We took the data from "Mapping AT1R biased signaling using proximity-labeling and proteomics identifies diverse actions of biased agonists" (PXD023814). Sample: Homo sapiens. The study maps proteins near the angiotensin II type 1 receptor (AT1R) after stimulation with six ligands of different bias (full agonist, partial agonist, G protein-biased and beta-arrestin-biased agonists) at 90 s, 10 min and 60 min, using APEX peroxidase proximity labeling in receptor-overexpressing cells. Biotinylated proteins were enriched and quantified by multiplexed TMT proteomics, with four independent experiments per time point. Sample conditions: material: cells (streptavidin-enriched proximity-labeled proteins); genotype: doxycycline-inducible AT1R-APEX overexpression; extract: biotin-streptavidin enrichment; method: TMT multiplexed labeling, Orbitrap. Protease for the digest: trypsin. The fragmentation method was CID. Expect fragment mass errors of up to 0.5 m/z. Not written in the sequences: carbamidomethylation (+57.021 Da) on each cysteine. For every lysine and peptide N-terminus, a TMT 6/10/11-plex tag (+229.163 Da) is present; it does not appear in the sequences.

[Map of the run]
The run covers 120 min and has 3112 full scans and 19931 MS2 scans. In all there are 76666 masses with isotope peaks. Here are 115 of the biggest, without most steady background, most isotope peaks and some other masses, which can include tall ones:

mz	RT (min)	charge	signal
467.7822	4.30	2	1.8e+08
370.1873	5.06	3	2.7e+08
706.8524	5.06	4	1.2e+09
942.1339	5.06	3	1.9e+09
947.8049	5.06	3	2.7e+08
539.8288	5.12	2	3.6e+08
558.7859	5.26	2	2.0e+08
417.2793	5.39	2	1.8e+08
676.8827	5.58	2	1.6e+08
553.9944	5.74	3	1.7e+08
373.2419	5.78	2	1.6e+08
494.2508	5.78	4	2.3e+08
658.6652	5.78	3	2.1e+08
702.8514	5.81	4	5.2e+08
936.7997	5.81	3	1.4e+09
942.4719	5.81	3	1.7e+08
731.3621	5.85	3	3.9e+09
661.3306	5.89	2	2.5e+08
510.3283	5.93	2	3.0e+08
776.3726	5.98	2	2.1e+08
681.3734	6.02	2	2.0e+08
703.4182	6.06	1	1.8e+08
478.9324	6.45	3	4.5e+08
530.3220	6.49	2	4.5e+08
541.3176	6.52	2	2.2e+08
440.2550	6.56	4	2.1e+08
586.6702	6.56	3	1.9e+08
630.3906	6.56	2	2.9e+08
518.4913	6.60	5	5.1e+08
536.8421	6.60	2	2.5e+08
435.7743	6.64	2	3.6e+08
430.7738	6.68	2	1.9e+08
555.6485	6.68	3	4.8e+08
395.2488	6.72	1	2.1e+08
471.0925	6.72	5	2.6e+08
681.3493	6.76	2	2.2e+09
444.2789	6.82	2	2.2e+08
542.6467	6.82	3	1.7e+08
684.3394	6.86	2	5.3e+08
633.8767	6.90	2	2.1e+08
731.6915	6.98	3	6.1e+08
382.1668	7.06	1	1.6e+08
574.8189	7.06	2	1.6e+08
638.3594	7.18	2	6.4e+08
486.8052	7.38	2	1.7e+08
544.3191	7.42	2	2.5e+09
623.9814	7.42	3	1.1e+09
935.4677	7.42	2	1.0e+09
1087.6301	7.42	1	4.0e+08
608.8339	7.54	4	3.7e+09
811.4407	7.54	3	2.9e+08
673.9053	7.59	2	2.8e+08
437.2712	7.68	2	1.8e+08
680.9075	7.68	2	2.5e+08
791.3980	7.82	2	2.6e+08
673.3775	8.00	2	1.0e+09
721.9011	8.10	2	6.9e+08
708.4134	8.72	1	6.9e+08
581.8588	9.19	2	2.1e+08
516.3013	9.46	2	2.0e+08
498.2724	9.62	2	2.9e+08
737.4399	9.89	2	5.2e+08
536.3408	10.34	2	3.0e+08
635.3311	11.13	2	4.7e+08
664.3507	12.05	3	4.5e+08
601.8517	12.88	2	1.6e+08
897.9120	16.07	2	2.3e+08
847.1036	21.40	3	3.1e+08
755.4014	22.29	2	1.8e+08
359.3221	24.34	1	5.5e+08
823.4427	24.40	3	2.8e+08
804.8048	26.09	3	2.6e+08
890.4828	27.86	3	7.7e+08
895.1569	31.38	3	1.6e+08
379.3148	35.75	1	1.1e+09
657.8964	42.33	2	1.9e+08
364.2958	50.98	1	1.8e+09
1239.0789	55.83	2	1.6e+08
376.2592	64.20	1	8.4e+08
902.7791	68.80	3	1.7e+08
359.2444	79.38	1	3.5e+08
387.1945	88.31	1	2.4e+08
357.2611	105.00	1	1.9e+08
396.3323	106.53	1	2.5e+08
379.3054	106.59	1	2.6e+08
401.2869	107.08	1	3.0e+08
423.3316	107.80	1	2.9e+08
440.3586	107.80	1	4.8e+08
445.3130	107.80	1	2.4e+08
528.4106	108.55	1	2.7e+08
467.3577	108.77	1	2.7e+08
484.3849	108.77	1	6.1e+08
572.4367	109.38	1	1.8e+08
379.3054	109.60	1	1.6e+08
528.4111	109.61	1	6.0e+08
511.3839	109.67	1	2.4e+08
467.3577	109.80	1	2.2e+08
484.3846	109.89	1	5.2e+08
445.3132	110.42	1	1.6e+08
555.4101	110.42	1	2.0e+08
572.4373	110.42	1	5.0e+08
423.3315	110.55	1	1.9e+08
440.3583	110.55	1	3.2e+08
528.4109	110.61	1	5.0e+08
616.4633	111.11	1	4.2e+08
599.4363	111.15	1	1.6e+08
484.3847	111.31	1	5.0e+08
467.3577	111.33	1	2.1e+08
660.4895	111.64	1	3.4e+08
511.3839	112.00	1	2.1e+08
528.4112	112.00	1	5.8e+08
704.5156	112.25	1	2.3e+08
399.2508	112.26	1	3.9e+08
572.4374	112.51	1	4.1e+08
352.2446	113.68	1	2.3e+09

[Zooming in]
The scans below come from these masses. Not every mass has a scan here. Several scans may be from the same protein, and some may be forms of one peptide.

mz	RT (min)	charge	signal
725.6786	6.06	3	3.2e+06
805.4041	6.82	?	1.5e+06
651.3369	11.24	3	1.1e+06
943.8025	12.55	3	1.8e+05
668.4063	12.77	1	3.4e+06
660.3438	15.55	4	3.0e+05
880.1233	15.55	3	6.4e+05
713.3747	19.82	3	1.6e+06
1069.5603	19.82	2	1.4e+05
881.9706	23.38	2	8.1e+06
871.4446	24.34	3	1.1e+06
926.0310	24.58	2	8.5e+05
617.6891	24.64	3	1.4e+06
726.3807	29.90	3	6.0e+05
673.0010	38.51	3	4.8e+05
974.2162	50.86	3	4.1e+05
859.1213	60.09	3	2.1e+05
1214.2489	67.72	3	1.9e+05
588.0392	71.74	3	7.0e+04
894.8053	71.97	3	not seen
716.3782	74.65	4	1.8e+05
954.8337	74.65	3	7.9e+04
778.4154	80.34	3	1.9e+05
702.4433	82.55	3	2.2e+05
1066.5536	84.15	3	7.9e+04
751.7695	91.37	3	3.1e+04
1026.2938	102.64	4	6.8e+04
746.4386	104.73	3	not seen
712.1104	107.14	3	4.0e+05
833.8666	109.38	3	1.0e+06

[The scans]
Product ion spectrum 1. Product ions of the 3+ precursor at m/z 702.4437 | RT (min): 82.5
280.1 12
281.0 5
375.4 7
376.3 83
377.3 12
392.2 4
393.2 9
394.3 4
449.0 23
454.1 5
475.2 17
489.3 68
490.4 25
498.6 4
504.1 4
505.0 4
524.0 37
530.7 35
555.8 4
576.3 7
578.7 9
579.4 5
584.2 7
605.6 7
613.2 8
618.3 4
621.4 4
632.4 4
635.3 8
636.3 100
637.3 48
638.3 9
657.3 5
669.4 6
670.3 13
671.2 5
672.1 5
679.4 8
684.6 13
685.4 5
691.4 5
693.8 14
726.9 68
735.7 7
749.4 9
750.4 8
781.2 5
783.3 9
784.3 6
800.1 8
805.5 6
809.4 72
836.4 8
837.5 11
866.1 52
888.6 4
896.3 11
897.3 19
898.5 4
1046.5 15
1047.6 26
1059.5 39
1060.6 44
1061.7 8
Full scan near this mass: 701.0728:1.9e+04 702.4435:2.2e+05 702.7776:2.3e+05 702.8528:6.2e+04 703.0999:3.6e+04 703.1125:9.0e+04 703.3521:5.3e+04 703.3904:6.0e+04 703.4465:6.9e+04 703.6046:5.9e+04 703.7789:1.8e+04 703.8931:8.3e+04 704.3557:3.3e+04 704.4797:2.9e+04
Ions assigned: y1+ (376.3), y2+ (489.3), y3+ (636.3), y4+ (749.4), y5+ (836.4), y6++ (475.2), y7+ (1046.5), y7++ (524.0), b3+ (584.2), b5+ (783.3), b6+ (896.3), b7+ (1059.5), b7++ (530.7), b8++ (578.7), b9++ (635.3), b10++ (679.4), b12++ (809.4), y3-H2O+ (618.3), b2-NH3+ (454.1), b12-H2O++ (800.1), y1+ isotope (377.3), y2+ isotope (490.4), y3+ isotope (637.3)
Best candidate: LQIAQLYPISIFIK
Chance of being right: 99%
Protein: Disks large homolog 1 (DLG1, Q12959)

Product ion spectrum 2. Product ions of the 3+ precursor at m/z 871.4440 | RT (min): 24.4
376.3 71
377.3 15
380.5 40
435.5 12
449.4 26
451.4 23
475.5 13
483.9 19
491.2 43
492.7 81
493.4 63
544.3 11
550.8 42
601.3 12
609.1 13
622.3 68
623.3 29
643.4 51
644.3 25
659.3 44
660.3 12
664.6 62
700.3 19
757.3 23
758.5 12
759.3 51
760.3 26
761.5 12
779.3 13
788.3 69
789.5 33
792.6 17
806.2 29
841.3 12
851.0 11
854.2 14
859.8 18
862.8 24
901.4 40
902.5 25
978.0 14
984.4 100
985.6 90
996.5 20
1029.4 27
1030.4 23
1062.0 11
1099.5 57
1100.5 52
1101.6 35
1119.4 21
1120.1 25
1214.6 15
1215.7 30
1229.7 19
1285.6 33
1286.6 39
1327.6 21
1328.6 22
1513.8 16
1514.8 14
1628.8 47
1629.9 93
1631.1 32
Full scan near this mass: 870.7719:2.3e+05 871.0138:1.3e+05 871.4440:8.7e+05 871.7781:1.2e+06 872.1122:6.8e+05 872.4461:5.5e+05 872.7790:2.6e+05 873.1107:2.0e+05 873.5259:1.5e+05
Ions assigned: y1+ (376.3), y2+ (491.2), y3+ (622.3), y4+ (759.3), y6+ (984.4), y6++ (492.7), y7+ (1099.5), y8+ (1285.6), y8++ (643.4), y9++ (700.3), y11++ (792.6), y13+++ (609.1), y14++ (978.0), b3+ (544.3), b4+ (659.3), b5+ (788.3), b6+ (901.4), b6++ (451.4), b7+ (1029.4), b9+ (1214.6), b10+ (1327.6), b10++ (664.6), b11+ (1513.8), b12+ (1628.8), b15++ (996.5), b16++ (1062.0), b17++ (1119.4), b11++ or y10++ (757.3), y1+ isotope (377.3), y3+ isotope (623.3), b4+ isotope (660.3), y4+ isotope (760.3), b5+ isotope (789.5), b6+ isotope (902.5), b7+ isotope (1030.4), b11+ isotope (1514.8)
Best candidate: TVNDELQANIWDPQHMDK
Chance of being right: 99%
Protein: Protein EFR3 homolog B (EFR3B, Q9Y2G0)

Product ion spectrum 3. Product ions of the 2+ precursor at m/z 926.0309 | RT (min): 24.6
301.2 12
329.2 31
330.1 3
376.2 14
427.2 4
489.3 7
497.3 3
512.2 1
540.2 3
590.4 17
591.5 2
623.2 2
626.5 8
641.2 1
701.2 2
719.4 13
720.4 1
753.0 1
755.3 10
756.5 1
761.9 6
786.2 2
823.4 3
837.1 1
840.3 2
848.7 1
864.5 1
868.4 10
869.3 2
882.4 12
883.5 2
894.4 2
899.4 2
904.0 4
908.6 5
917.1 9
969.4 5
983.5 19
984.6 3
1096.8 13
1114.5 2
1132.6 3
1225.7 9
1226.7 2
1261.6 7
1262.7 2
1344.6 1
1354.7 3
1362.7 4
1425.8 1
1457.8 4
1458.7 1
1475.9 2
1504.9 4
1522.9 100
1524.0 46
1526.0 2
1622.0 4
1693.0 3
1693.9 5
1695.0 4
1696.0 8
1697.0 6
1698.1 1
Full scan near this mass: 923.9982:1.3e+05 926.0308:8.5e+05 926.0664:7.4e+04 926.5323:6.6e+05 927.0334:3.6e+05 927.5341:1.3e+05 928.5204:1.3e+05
Ions assigned: y1+ (376.2), y2+ (489.3), y3+ (590.4), y4+ (719.4), y5+ (882.4), y6+ (983.5), y8+ (1225.7), y9+ (1354.7), y11+ (1522.9), y11++ (761.9), b1+ (329.2), b3+ (497.3), b4+ (626.5), b5+ (755.3), b6+ (868.4), b7+ (969.4), b8+ (1132.6), b9+ (1261.6), b10+ (1362.7), b11+ (1475.9), y11-H2O+ (1504.9), b8-H2O+ (1114.5), b10-H2O+ (1344.6), b11-H2O+ (1457.8), a1+ (301.2), prec-H2O++ (917.1), y3+ isotope (591.5), y4+ isotope (720.4), b5+ isotope (756.5), b6+ isotope (869.3), y5+ isotope (883.5), y6+ isotope (984.6), y8+ isotope (1226.7), b9+ isotope (1262.7), y11+ isotope (1524.0)
Best candidate: VPAEEITYETLK
Chance of being right: 99%
Protein: Protein EFR3 homolog B (EFR3B, Q9Y2G0)

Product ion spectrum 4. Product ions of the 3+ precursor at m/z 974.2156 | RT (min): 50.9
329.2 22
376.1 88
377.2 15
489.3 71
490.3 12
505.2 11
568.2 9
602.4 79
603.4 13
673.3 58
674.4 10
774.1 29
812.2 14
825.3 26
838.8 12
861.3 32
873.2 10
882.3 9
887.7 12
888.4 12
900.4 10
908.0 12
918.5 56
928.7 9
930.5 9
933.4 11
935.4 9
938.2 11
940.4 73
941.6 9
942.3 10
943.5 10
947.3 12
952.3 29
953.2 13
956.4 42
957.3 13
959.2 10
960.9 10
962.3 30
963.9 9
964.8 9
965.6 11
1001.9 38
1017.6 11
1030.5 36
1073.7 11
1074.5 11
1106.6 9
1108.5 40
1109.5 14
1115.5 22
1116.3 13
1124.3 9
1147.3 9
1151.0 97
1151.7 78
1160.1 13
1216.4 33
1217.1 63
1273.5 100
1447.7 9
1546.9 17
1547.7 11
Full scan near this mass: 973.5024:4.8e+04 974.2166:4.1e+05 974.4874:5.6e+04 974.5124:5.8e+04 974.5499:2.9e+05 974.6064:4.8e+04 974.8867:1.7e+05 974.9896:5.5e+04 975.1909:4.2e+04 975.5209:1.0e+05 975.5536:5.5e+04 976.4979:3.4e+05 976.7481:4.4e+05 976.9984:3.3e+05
Ions assigned: y1+ (376.1), y2+ (489.3), y3+ (602.4), y4+ (673.3), y6+ (861.3), y7+ (918.5), y8+ (1017.6), y16++ (942.3), b1+ (329.2), b6+ (812.2), b7+ (940.4), b9+ (1108.5), b12+ (1447.7), b13+ (1546.9), b13++ (774.1), b14++ (838.8), b15++ (888.4), b16++ (952.3), b17++ (1001.9), b18++ (1030.5), b21++ (1160.1), b22++ (1217.1), b23++ (1273.5), y7-H2O+ (900.4), b16-H2O++ (943.5), b21-H2O++ (1151.0), y1+ isotope (377.2), y2+ isotope (490.3), y3+ isotope (603.4), y4+ isotope (674.4), b7+ isotope (941.6), b9+ isotope (1109.5), b13+ isotope (1547.7)
Best candidate: VPGEAEQPAPELVEVEVGSTALLK
Chance of being right: 99%
Protein: Cell surface glycoprotein MUC18 (MCAM, P43121)

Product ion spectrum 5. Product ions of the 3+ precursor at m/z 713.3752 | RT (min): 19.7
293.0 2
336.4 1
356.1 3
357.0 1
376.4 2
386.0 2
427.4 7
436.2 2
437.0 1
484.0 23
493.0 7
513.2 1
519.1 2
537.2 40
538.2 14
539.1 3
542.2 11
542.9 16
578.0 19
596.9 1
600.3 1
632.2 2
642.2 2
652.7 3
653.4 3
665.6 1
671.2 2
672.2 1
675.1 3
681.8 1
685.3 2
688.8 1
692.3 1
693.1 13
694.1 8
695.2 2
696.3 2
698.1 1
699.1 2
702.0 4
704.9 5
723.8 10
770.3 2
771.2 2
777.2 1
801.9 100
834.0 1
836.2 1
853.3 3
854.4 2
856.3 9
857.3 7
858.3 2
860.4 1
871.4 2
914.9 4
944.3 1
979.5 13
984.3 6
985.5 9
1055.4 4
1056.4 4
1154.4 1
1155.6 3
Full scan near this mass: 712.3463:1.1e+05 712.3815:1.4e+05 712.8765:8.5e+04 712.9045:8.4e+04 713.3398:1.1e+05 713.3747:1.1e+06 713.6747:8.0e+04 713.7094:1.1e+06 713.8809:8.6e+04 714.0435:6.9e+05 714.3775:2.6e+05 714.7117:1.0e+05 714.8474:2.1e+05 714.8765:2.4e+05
Ions assigned: y4+ (537.2), y5+ (693.1), y6+ (856.3), y7+ (984.3), y8+ (1055.4), b5+ (671.2), b7+ (871.4), b9++ (542.2), b12++ (723.8), b13++ (801.9), b15++ (914.9), b16++ (979.5), b10++ or y9++ (578.0), y4+ isotope (538.2), b5+ isotope (672.2)
Best candidate: NAGQAVTIVAQYRPEEY
Chance of being right: 99%
Protein: Disks large homolog 1 (DLG1, Q12959)

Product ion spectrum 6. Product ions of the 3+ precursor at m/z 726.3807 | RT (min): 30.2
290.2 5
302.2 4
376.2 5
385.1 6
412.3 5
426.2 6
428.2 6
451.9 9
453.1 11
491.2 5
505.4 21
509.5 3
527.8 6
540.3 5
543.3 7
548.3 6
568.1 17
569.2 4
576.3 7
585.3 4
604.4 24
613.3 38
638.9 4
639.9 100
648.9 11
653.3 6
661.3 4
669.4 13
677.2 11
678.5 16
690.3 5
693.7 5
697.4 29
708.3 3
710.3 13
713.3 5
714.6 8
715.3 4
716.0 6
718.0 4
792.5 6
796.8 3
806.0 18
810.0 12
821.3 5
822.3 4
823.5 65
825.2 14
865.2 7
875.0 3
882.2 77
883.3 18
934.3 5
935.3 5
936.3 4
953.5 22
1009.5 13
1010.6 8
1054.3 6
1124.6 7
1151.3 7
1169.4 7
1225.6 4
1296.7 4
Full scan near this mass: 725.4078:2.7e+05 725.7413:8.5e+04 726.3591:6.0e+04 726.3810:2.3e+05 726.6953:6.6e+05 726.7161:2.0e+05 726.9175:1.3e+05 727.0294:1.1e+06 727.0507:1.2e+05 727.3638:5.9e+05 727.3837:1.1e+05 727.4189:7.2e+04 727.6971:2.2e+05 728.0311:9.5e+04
Ions assigned: y3+ (428.2), y7++ (451.9), y11+++ (453.1), b4+ (690.3), b5+ (821.3), b14++ (953.5), y4-NH3+ (540.3), y10-H2O++ (613.3), b2-H2O+ (412.3)
Best candidate: EAPYMLPEDVFVERPR
Chance of being right: 90%
Protein: Protein EFR3 homolog B (EFR3B, Q9Y2G0)

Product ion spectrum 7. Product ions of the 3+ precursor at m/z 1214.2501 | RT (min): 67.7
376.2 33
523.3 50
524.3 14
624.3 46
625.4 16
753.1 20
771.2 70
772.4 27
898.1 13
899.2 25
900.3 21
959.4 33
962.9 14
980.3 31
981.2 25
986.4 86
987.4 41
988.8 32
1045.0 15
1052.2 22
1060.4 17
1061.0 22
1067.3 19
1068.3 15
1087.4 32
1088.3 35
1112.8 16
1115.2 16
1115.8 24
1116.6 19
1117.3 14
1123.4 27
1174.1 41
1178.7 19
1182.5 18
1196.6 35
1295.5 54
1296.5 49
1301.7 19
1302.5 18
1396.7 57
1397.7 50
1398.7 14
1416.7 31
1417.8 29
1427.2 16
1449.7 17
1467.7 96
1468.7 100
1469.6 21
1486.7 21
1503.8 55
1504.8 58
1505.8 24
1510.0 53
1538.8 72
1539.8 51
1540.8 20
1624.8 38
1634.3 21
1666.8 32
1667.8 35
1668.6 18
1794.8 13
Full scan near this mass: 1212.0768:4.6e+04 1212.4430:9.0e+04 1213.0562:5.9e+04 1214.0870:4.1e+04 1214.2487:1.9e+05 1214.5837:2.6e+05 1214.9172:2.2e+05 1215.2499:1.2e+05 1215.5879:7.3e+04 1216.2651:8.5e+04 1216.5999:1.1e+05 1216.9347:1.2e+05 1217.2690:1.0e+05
Ions assigned: y1+ (376.2), y2+ (523.3), y3+ (624.3), y4+ (771.2), y6+ (986.4), y7+ (1115.8), y8+ (1301.7), y9+ (1416.7), y10+ (1503.8), y15++ (1052.2), y16++ (1087.4), y17++ (1123.4), b6+ (980.3), b7+ (1067.3), b8+ (1182.5), b9+ (1295.5), b10+ (1396.7), b11+ (1467.7), b12+ (1538.8), b13+ (1666.8), b14+ (1794.8), b14++ (898.1), b18++ (1112.8), y10-NH3+ (1486.7), b11-H2O+ (1449.7), b17-H2O++ (1060.4), y2+ isotope (524.3), y3+ isotope (625.4), y4+ isotope (772.4), y6+ isotope (987.4), b7+ isotope (1068.3), b9+ isotope (1296.5), y8+ isotope (1302.5), b10+ isotope (1397.7), y9+ isotope (1417.8), b11+ isotope (1468.7), y10+ isotope (1504.8), b12+ isotope (1539.8), b13+ isotope (1667.8)
Best candidate: DEYDDLSDLTAAQQETLSDWESQFTFK
Chance of being right: 99%
Protein: Membrane-associated progesterone receptor component 1 (PGRMC1, O00264)

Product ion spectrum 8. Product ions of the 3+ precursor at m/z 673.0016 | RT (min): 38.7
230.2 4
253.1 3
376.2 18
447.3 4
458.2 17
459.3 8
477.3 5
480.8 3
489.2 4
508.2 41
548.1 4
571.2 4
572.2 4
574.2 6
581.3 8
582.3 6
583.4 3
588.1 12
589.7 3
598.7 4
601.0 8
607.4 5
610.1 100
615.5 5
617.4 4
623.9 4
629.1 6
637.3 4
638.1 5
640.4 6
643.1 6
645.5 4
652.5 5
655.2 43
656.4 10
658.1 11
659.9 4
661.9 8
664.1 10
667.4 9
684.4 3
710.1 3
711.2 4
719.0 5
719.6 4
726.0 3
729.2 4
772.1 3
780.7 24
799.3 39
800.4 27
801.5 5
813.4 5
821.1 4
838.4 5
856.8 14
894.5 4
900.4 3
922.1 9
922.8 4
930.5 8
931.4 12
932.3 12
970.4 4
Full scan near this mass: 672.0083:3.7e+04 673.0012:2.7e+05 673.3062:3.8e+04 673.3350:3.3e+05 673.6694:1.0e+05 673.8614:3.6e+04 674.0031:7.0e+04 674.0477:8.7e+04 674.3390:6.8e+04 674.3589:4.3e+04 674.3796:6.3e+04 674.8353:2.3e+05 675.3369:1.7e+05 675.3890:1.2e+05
Ions assigned: none
Best candidate: no reliable match

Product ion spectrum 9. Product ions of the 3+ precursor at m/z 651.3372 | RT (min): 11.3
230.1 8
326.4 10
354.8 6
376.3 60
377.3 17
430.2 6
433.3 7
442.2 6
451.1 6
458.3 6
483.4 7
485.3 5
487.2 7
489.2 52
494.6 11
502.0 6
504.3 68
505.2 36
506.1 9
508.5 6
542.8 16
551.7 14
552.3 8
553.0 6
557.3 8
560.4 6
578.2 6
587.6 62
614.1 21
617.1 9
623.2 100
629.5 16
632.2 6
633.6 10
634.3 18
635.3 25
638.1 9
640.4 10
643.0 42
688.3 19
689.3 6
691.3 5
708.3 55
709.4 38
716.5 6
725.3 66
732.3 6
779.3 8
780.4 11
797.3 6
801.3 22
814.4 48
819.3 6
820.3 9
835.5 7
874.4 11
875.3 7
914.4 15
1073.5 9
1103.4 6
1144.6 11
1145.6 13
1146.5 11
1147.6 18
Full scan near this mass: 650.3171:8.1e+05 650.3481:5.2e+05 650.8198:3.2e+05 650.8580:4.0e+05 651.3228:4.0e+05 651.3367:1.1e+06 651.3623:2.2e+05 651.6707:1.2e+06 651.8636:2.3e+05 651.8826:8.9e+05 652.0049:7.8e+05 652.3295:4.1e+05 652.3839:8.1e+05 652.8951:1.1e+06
Ions assigned: y1+ (376.3), y2+ (504.3), y3++ (326.4), y4+ (708.3), y4++ (354.8), y5+ (779.3), y7++ (483.4), y10++ (632.2), b6+ (874.4), b7++ (494.6), b8++ (551.7), b9++ (587.6), b10++ (623.2), b12++ (725.3), y3-NH3+ (634.3), y4-NH3+ (691.3), b7-H2O++ (485.3), b8-H2O++ (542.8), y1+ isotope (377.3), b6+ isotope (875.3)
Best candidate: DCPSGQLDAAGFQK
Chance of being right: 99%
Protein: Neuronal calcium sensor 1 (NCS1, P62166)

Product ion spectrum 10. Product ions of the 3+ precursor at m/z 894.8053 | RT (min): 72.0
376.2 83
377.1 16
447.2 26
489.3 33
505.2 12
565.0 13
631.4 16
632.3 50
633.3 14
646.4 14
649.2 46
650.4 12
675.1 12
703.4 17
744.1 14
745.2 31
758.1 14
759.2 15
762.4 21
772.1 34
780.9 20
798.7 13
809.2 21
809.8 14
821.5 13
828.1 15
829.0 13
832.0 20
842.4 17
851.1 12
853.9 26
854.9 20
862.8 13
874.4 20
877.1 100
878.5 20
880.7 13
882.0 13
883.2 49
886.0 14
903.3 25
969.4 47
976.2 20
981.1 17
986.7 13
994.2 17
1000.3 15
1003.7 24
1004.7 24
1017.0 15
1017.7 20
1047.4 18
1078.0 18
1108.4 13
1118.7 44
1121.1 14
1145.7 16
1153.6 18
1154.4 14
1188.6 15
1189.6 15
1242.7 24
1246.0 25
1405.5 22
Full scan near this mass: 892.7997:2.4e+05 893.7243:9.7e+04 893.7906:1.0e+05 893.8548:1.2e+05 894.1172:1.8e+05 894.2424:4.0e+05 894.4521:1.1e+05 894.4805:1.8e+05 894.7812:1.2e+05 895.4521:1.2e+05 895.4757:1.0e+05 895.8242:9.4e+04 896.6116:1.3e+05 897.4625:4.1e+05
Ions assigned: y1+ (376.2), y2+ (489.3), y3+ (649.2), y4+ (762.4), y5+ (877.1), y7+ (1047.4), b7+ (1000.3), b10+ (1405.5), b10++ (703.4), b13++ (853.9), b14++ (903.3), b16++ (1017.7), y3-NH3+ (632.3), y1+ isotope (377.1), y3-NH3+ isotope (633.3)
Best candidate: ENVEDAIELYTEAVDLCLK
Chance of being right: 99%
Protein: Calpain-7 (CAPN7, Q9Y6W3)

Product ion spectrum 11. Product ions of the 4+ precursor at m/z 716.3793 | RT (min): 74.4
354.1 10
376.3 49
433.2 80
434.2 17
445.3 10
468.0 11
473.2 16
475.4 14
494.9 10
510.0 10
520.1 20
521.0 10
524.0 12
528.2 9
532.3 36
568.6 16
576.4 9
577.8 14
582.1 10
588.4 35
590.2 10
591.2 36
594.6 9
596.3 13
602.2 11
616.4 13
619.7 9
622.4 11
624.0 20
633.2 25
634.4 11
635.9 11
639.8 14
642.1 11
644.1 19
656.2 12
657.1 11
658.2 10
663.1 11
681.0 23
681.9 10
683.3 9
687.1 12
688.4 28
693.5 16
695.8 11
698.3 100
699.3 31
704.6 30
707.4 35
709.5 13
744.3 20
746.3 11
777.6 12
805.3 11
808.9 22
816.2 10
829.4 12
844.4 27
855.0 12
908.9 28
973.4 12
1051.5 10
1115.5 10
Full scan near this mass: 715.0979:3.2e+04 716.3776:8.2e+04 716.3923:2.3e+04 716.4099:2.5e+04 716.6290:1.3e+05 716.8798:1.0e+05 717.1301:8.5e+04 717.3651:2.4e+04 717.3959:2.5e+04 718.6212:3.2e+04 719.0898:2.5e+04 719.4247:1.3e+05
Ions assigned: y1+ (376.3), y2+ (433.2), y3+ (532.3), y4+ (633.2), y11++ (698.3), y14++ (844.4), y15++ (908.9), b7++ (524.0), b8++ (588.4), b9++ (624.0), a2+ (473.2), b4-NH3+ or y5-H2O+ (744.3), y13++ or b12++ (808.9), b18++ or y9-NH3+ (1115.5), y2+ isotope (434.2), y4+ isotope (634.4)
Best candidate: RDFIATLEAEAFDDVVGETVGK + a sodium ion in place of a proton (+21.982 Da) (site open)
Chance of being right: 90%
Protein: Microtubule-associated protein 4 (MAP4, P27816)

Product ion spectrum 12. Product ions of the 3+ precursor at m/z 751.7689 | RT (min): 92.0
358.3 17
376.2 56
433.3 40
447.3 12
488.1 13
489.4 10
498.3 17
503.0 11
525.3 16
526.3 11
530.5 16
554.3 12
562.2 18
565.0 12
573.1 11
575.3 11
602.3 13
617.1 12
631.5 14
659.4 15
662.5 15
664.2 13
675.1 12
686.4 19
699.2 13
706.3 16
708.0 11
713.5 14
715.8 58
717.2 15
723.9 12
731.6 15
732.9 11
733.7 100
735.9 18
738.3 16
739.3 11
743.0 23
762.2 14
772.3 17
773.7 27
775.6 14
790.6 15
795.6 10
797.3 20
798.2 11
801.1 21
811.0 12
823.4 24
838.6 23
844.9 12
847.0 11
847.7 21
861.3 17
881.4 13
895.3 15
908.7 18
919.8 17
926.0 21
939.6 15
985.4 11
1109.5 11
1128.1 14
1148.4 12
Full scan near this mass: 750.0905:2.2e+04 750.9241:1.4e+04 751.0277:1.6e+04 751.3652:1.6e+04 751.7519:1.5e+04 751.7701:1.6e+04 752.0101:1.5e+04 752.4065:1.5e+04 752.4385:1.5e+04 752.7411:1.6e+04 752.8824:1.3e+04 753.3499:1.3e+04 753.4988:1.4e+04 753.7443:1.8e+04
Ions assigned: y1+ (376.2), y4+ (664.2), b12++ (795.6), b15++ (939.6), y1-H2O+ (358.3)
Best candidate: ILEIILALGNYM[+15.9949]NSSK
Chance of being right: 70%
Other possibilities: another sequence or form [30%]
Protein: Formin-like protein 2 (FMNL2, Q96PY5), if the peptide is right

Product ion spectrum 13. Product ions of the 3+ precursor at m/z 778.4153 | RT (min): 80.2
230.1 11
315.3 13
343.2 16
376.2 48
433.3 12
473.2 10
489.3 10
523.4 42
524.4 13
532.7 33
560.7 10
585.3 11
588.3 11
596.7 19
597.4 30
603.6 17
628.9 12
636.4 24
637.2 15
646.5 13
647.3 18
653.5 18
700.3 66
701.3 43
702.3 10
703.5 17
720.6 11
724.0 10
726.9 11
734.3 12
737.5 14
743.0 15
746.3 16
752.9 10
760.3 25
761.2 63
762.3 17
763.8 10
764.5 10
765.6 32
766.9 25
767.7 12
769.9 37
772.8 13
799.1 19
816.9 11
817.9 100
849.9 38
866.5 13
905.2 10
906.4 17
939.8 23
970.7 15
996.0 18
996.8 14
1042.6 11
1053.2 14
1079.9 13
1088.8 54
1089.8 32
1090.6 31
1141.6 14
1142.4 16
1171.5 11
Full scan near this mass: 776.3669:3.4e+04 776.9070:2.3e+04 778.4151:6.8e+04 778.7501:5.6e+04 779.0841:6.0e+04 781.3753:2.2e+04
Ions assigned: none
Best candidate: unknown

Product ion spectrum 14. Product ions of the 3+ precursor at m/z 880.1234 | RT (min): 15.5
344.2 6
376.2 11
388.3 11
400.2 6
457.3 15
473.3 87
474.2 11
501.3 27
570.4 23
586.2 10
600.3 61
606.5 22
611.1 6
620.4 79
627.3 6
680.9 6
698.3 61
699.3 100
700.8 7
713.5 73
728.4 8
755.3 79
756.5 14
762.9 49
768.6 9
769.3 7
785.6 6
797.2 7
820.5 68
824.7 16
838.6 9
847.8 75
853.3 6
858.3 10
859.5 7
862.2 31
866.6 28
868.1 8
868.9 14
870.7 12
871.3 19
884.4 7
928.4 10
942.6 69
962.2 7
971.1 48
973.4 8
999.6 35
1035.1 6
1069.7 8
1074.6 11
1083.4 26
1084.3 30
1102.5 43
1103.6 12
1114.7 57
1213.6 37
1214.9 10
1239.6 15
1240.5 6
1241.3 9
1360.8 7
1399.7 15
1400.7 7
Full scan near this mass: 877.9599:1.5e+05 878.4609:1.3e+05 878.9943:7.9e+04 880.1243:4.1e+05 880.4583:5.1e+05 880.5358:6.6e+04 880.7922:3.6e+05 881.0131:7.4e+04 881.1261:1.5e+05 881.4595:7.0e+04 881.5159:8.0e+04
Ions assigned: y1+ (376.2), y2+ (473.3), y4+ (698.3), y5+ (755.3), y6+ (884.4), y7+ (999.6), y8+ (1114.7), y9+ (1213.6), y10+ (1399.7), y10++ (700.8), y17++ (1035.1), b1+ (344.2), b2+ (457.3), b3+ (570.4), b4+ (627.3), b5+ (728.4), b6+ (785.6), b8+ (973.4), b9+ (1102.5), b10+ (1239.6), b10++ (620.4), b11++ (713.5), b12++ (762.9), b13++ (820.5), b15++ (942.6), b16++ (971.1), y6-H2O+ (866.6), y13-H2O++ (868.1), b6-NH3+ or y11++ (768.6), b18-H2O++ or a9+ (1074.6), y2+ isotope (474.2), y5+ isotope (756.5), b9+ isotope (1103.6), b10+ isotope (1240.5), y10+ isotope (1400.7)
Best candidate: NLIGTGTSEHWVDDEGPQPK
Chance of being right: 99%
Protein: Neurogenic locus notch homolog protein 2 (NOTCH2, Q04721)

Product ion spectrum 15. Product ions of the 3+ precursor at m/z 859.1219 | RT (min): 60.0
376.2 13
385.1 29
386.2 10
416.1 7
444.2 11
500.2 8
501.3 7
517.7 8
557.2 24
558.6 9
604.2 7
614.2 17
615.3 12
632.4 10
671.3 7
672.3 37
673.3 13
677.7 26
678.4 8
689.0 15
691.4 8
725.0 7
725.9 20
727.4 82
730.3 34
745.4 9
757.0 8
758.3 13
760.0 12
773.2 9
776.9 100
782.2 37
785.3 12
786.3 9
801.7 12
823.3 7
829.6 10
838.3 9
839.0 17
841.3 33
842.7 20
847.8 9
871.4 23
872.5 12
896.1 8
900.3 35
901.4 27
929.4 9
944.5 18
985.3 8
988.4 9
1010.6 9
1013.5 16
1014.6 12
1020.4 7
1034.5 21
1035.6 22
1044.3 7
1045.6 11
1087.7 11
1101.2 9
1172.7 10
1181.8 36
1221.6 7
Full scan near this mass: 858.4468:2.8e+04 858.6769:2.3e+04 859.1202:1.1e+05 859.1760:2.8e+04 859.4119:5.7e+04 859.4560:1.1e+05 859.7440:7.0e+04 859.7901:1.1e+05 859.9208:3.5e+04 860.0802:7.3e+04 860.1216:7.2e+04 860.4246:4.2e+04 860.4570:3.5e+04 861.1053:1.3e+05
Ions assigned: y3+ (385.1), y4+ (500.2), y5+ (557.2), y6+ (672.3), y7+ (785.3), y8+ (900.3), y9+ (1013.5), y12++ (678.4), b2+ (444.2), b3+ (501.3), b4+ (614.2), b5+ (671.3), b6+ (758.3), b7+ (871.4), b8+ (1034.5), b13++ (782.2), b14++ (838.3), b15++ (896.1), b14-H2O++ (829.6), a2+ (416.1), y3+ isotope (386.2), y6+ isotope (673.3), b7+ isotope (872.5), y9+ isotope (1014.6)
Best candidate: TLGLGSLYGENDLLDLDGDPLR
Chance of being right: 99%
Protein: Rho guanine nucleotide exchange factor 11 (ARHGEF11, O15085)

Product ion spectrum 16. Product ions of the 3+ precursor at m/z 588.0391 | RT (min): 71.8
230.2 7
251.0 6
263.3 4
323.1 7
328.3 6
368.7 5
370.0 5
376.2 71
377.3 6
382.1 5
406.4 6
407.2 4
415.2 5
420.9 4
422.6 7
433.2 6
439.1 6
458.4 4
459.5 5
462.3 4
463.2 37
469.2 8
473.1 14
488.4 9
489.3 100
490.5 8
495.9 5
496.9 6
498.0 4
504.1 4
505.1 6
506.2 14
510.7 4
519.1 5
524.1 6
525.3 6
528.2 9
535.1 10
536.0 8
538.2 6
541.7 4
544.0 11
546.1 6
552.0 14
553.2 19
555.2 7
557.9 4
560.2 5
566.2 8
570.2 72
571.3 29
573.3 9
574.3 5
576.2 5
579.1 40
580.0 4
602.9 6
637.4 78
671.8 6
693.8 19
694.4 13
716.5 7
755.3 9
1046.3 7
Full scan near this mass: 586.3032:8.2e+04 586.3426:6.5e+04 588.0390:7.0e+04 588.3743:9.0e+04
Ions assigned: y1+ (376.2), y2+ (489.3), y4+ (716.5), b4+ (755.3), b8++ (637.4), b9++ (693.8), y1+ isotope (377.3), y2+ isotope (490.5)
Best candidate: LIWLYQNLIK
Chance of being right: 98%
Protein: Ubiquitin-protein ligase E3C (UBE3C, Q15386)

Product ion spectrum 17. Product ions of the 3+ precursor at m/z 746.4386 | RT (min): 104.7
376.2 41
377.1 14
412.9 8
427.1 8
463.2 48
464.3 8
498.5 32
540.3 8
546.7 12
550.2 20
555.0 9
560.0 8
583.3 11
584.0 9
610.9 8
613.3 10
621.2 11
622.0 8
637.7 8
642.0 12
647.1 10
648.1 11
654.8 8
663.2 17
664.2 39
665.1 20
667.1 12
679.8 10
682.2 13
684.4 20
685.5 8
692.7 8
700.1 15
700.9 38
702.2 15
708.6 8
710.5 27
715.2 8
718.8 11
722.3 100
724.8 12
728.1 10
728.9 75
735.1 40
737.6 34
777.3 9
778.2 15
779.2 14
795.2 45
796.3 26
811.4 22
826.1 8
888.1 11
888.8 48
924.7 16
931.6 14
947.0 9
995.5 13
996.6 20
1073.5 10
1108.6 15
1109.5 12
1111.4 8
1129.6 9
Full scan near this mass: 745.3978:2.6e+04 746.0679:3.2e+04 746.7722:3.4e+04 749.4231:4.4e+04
Ions assigned: y1+ (376.2), y2+ (463.2), y3+ (550.2), y4+ (664.2), y5+ (795.2), b5+ (811.4), b7+ (995.5), b8+ (1108.6), b8++ (555.0), b9++ (583.3), b11++ (722.3), b14++ (888.1), b15++ (931.6), y5-H2O+ (777.3), y1+ isotope (377.1), y2+ isotope (464.3), y4+ isotope (665.1), y5+ isotope (796.3), b8+ isotope (1109.5)
Best candidate: ILEIILALGNYMNSSK
Chance of being right: 99%
Protein: Formin-like protein 2 (FMNL2, Q96PY5)

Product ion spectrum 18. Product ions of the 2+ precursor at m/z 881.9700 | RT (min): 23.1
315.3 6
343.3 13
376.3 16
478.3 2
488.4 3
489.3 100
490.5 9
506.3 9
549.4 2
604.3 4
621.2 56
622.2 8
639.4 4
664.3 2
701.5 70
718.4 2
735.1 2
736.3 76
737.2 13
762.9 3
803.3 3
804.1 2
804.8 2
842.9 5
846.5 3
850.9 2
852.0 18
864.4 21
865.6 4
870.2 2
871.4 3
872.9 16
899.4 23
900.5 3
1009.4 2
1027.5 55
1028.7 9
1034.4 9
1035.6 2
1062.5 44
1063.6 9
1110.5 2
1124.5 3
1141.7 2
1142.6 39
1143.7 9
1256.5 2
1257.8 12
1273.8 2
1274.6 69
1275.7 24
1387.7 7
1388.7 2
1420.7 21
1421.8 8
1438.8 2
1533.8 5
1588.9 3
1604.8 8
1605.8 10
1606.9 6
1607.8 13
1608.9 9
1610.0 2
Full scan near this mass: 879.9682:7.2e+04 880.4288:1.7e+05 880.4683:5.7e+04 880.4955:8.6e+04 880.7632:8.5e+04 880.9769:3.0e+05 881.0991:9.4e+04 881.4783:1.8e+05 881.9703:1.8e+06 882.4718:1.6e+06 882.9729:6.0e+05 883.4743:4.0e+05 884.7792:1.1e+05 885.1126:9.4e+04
Ions assigned: y1+ (376.3), y2+ (489.3), y3+ (604.3), y4+ (701.5), y5+ (864.4), y6+ (1027.5), y7+ (1142.6), y8+ (1257.8), y9+ (1420.7), b1+ (343.3), b2+ (506.3), b3+ (621.2), b4+ (736.3), b5+ (899.4), b6+ (1062.5), b8+ (1274.6), b9+ (1387.7), y5-H2O+ (846.5), y7-H2O+ (1124.5), b2-H2O+ (488.4), b4-H2O+ (718.4), b8-H2O+ (1256.5), a1+ (315.3), a2+ (478.3), a5+ (871.4), a6+ (1034.4), prec-H2O++ (872.9), y2+ isotope (490.5), b3+ isotope (622.2), b4+ isotope (737.2), y5+ isotope (865.6), b5+ isotope (900.5), y6+ isotope (1028.7), b6+ isotope (1063.6), y7+ isotope (1143.7), b8+ isotope (1275.7), b9+ isotope (1388.7), y9+ isotope (1421.8)
Best candidate: IYDDYYPDLK
Chance of being right: 99%
Protein: Coxsackievirus and adenovirus receptor (CXADR, P78310)

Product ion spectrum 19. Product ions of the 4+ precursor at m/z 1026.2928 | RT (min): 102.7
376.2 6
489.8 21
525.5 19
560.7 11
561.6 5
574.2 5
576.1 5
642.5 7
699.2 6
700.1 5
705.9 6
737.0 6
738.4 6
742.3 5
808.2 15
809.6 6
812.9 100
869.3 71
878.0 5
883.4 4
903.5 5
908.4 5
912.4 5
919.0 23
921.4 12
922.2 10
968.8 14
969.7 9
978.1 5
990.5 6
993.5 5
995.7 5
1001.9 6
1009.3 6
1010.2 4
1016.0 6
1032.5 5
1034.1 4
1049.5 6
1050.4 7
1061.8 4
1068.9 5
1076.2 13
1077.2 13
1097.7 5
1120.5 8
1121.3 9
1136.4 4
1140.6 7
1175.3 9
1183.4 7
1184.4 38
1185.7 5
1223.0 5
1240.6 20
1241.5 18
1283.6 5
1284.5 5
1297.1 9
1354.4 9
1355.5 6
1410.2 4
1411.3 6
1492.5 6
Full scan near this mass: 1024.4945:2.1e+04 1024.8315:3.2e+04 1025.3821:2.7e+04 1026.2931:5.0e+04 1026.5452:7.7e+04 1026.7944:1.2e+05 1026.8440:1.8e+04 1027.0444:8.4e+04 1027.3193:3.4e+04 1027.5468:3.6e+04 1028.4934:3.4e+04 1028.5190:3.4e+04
Ions assigned: y7+ (883.4), y15++ (919.0), y16++ (968.8), y18++ (1076.2), y21++ (1240.6), y22++ (1297.1), y24++ (1410.2), b3+ (574.2), b5+ (808.2), b6+ (921.4), b8+ (1049.5), b8++ (525.5), b9+ (1120.5), b9++ (560.7), b10+ (1283.6), b13++ (812.9), b6-H2O+ (903.5), b7++ or y8-H2O++ (489.8), y14++ or b14++ (869.3), b10+ isotope (1284.5)
Best candidate: CALYALGAAYLNLISQLTTVPAFCQHIHEVIETR
Chance of being right: 99%
Protein: Protein EFR3 homolog B (EFR3B, Q9Y2G0)

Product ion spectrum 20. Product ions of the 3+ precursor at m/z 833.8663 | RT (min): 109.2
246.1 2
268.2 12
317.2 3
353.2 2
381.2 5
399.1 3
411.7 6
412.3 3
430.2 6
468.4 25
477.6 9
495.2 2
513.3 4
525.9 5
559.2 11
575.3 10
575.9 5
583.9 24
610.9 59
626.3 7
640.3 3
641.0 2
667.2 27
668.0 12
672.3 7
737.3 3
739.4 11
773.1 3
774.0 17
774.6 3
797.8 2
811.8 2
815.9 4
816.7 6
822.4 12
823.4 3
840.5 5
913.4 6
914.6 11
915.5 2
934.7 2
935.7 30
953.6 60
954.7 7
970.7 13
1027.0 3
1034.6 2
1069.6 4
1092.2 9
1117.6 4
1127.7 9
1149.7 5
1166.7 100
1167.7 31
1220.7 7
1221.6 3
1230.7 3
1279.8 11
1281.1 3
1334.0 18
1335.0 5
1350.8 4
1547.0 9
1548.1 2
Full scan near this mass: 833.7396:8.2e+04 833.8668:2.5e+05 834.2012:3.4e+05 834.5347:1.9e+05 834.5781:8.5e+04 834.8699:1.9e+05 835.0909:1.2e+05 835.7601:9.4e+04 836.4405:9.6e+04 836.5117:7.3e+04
Ions assigned: y2+ (246.1), y3+ (317.2), y4+ (430.2), y5+ (559.2), y6+ (672.3), y8+ (913.4), y9+ (970.7), y10+ (1069.6), y11+ (1166.7), y11++ (583.9), y12+ (1279.8), y12++ (640.3), y13+ (1350.8), y15+ (1547.0), y15++ (774.0), b3+ (513.3), b4+ (626.3), b5+ (739.4), b6+ (840.5), b7+ (953.6), b7++ (477.6), b9+ (1149.7), b10+ (1220.7), b10++ (610.9), b11+ (1334.0), b16++ (914.6), b19++ (1092.2), b20++ (1127.7), y4-H2O+ (412.3), b3-H2O+ (495.2), b7-H2O+ (935.7), b6-H2O+ or y16-NH3++ (822.4), b7+ isotope (954.7), y11+ isotope (1167.7), b10+ isotope (1221.6), b11+ isotope (1335.0), y15+ isotope (1548.1)
Best candidate: LAVLLTLPVALPVGQLLELAAR
Chance of being right: 99%
Protein: Metal transporter CNNM3 (CNNM3, Q8NE01)

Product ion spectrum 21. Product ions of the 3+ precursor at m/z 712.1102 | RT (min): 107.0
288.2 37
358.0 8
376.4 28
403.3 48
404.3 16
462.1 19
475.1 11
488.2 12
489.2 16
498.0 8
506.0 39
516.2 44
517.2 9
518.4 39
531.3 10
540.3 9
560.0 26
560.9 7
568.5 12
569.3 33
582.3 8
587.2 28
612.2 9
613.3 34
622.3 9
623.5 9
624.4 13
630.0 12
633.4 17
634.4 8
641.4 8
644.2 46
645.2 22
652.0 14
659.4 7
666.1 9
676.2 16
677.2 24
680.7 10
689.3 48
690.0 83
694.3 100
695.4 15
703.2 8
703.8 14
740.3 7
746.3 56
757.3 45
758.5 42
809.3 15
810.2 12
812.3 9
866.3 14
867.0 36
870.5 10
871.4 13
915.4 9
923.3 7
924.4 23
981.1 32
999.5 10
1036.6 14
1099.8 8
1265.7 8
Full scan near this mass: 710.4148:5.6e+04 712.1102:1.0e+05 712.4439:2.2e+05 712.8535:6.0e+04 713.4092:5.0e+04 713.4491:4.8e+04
Ions assigned: y2+ (288.2), y3+ (403.3), y4+ (516.2), y5+ (644.2), y6+ (757.3), y7+ (870.5), y9+ (1099.8), b1+ (358.0), b5+ (809.3), b7++ (518.4), b8++ (569.3), b9++ (633.4), b10++ (689.3), b11++ (746.3), b13++ (867.0), b14++ (924.4), y6-NH3+ (740.3), b8-H2O++ (560.0), a3+ (540.3), y3+ isotope (404.3), y4+ isotope (517.2), y5+ isotope (645.2)
Best candidate: QPILQLLTQLLQLDIR
Chance of being right: 99%
Protein: Condensin complex subunit 1 (NCAPD2, Q15021)

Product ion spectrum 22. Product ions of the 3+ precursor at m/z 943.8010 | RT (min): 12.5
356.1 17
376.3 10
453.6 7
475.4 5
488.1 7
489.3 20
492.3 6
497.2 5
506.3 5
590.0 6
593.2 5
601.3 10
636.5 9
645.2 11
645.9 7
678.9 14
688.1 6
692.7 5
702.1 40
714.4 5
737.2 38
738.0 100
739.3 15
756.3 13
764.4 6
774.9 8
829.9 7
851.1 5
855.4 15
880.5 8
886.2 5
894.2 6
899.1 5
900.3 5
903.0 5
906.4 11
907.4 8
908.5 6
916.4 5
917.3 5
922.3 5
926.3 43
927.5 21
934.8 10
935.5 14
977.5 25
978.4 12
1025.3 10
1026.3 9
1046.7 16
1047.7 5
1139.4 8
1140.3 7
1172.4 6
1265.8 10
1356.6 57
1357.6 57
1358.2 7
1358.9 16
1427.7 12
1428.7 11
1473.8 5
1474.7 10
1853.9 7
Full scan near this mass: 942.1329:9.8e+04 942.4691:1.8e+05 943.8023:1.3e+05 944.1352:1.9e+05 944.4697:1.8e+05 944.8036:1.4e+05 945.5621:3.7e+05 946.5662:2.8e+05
Ions assigned: y8+ (764.4), y9+ (851.1), y11+ (1025.3), y12+ (1172.4), y14+ (1356.6), y14++ (678.9), y15+ (1427.7), y15++ (714.4), y22++ (1046.7), b2+ (488.1), b3+ (601.3), b6+ (906.4), b6++ (453.6), b7+ (977.5), b7++ (489.3), b10++ (645.2), b11++ (702.1), b12+ (1473.8), b12++ (737.2), b15++ (903.0), b6+ isotope (907.4), b7+ isotope (978.4), y14+ isotope (1357.6), y15+ isotope (1428.7)
Best candidate: EELHPAAPSQLAPSFSSSSSSSSGPR
Chance of being right: 99%
Protein: Signal-induced proliferation-associated 1-like protein 1 (SIPA1L1, O43166)

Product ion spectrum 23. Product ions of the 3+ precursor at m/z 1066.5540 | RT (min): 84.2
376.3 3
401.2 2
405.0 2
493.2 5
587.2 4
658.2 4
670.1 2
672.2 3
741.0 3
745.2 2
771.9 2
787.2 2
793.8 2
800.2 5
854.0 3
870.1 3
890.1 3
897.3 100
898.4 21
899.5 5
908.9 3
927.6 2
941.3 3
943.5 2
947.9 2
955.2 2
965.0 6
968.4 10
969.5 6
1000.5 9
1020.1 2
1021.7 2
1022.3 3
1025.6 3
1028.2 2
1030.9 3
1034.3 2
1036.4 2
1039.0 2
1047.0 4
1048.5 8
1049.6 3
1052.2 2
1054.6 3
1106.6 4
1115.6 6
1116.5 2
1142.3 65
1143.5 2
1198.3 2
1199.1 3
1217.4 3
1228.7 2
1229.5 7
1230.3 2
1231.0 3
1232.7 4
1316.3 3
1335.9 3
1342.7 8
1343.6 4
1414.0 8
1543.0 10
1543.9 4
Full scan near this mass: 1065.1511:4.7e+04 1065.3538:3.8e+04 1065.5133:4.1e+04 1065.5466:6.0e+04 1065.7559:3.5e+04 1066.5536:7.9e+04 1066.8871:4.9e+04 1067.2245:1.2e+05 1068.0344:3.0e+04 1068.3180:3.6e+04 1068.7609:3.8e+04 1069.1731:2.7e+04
Ions assigned: y4+ (493.2), y8+ (897.3), y9+ (968.4), b4+ (658.2), b5+ (745.2), b9+ (1229.5), b10+ (1342.7), b12+ (1543.0), b16++ (965.0), b17++ (1000.5), b19++ (1115.6), b20-H2O++ (1142.3), y8+ isotope (898.4), b9+ isotope (1230.3), b10+ isotope (1343.6), b12+ isotope (1543.9)
Best candidate: SDILSLEEILAEGTDLAETAPPPLCASR
Chance of being right: 90%
Protein: Ankyrin repeat- and BTB/POZ domain-containing protein 3 (ABTB3, A6QL63)

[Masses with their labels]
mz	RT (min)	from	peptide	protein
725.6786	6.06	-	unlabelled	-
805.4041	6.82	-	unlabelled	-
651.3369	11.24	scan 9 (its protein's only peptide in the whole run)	DCPSGQLDAAGFQK	NCS1 (rests on one peptide)
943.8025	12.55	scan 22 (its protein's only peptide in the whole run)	EELHPAAPSQLAPSFSSSSSSSSGPR	SIPA1L1 (rests on one peptide)
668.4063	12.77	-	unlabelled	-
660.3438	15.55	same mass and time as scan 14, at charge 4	NLIGTGTSEHWVDDEGPQPK	NOTCH2
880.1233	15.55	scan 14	NLIGTGTSEHWVDDEGPQPK	NOTCH2
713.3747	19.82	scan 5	NAGQAVTIVAQYRPEEY	DLG1
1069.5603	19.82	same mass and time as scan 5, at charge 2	NAGQAVTIVAQYRPEEY	DLG1
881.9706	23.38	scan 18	IYDDYYPDLK	CXADR
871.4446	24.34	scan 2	TVNDELQANIWDPQHMDK	EFR3B
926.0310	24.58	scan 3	VPAEEITYETLK	EFR3B
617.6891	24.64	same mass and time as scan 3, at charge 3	VPAEEITYETLK	EFR3B
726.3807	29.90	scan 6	EAPYMLPEDVFVERPR	EFR3B
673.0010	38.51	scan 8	unlabelled	-
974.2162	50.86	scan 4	VPGEAEQPAPELVEVEVGSTALLK	MCAM
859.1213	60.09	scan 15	TLGLGSLYGENDLLDLDGDPLR	ARHGEF11
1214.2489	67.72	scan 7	DEYDDLSDLTAAQQETLSDWESQFTFK	PGRMC1
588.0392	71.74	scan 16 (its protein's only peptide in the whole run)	LIWLYQNLIK	UBE3C (rests on one peptide)
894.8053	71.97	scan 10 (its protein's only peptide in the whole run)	ENVEDAIELYTEAVDLCLK	CAPN7 (rests on one peptide)
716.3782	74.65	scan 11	RDFIATLEAEAFDDVVGETVGK with a sodium ion in place of a proton (+21.982 Da) (unlocalised)	MAP4
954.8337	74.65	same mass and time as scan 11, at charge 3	RDFIATLEAEAFDDVVGETVGK with a sodium ion in place of a proton (+21.982 Da) (unlocalised)	MAP4
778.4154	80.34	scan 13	unlabelled	-
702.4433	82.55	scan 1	LQIAQLYPISIFIK	DLG1
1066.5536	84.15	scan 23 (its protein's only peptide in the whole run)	SDILSLEEILAEGTDLAETAPPPLCASR	ABTB3 (rests on one peptide)
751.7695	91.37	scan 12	ILEIILALGNYM[+15.9949]NSSK (uncertain)	FMNL2, if the peptide is right
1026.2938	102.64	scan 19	CALYALGAAYLNLISQLTTVPAFCQHIHEVIETR	EFR3B
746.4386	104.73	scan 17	ILEIILALGNYMNSSK	FMNL2
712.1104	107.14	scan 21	QPILQLLTQLLQLDIR	NCAPD2
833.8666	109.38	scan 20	LAVLLTLPVALPVGQLLELAAR	CNNM3

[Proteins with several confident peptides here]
- Scans 1 and 5: 2 peptides of Disks large homolog 1 (DLG1, Q12959). These scans cover residues 534-550 and 818-831 of its 904 residues.
- Scans 2, 3, 6 and 19: 4 peptides of Protein EFR3 homolog B (EFR3B, Q9Y2G0). These scans cover residues 178-195, 590-623, 626-641 and 716-727 of its 817 residues.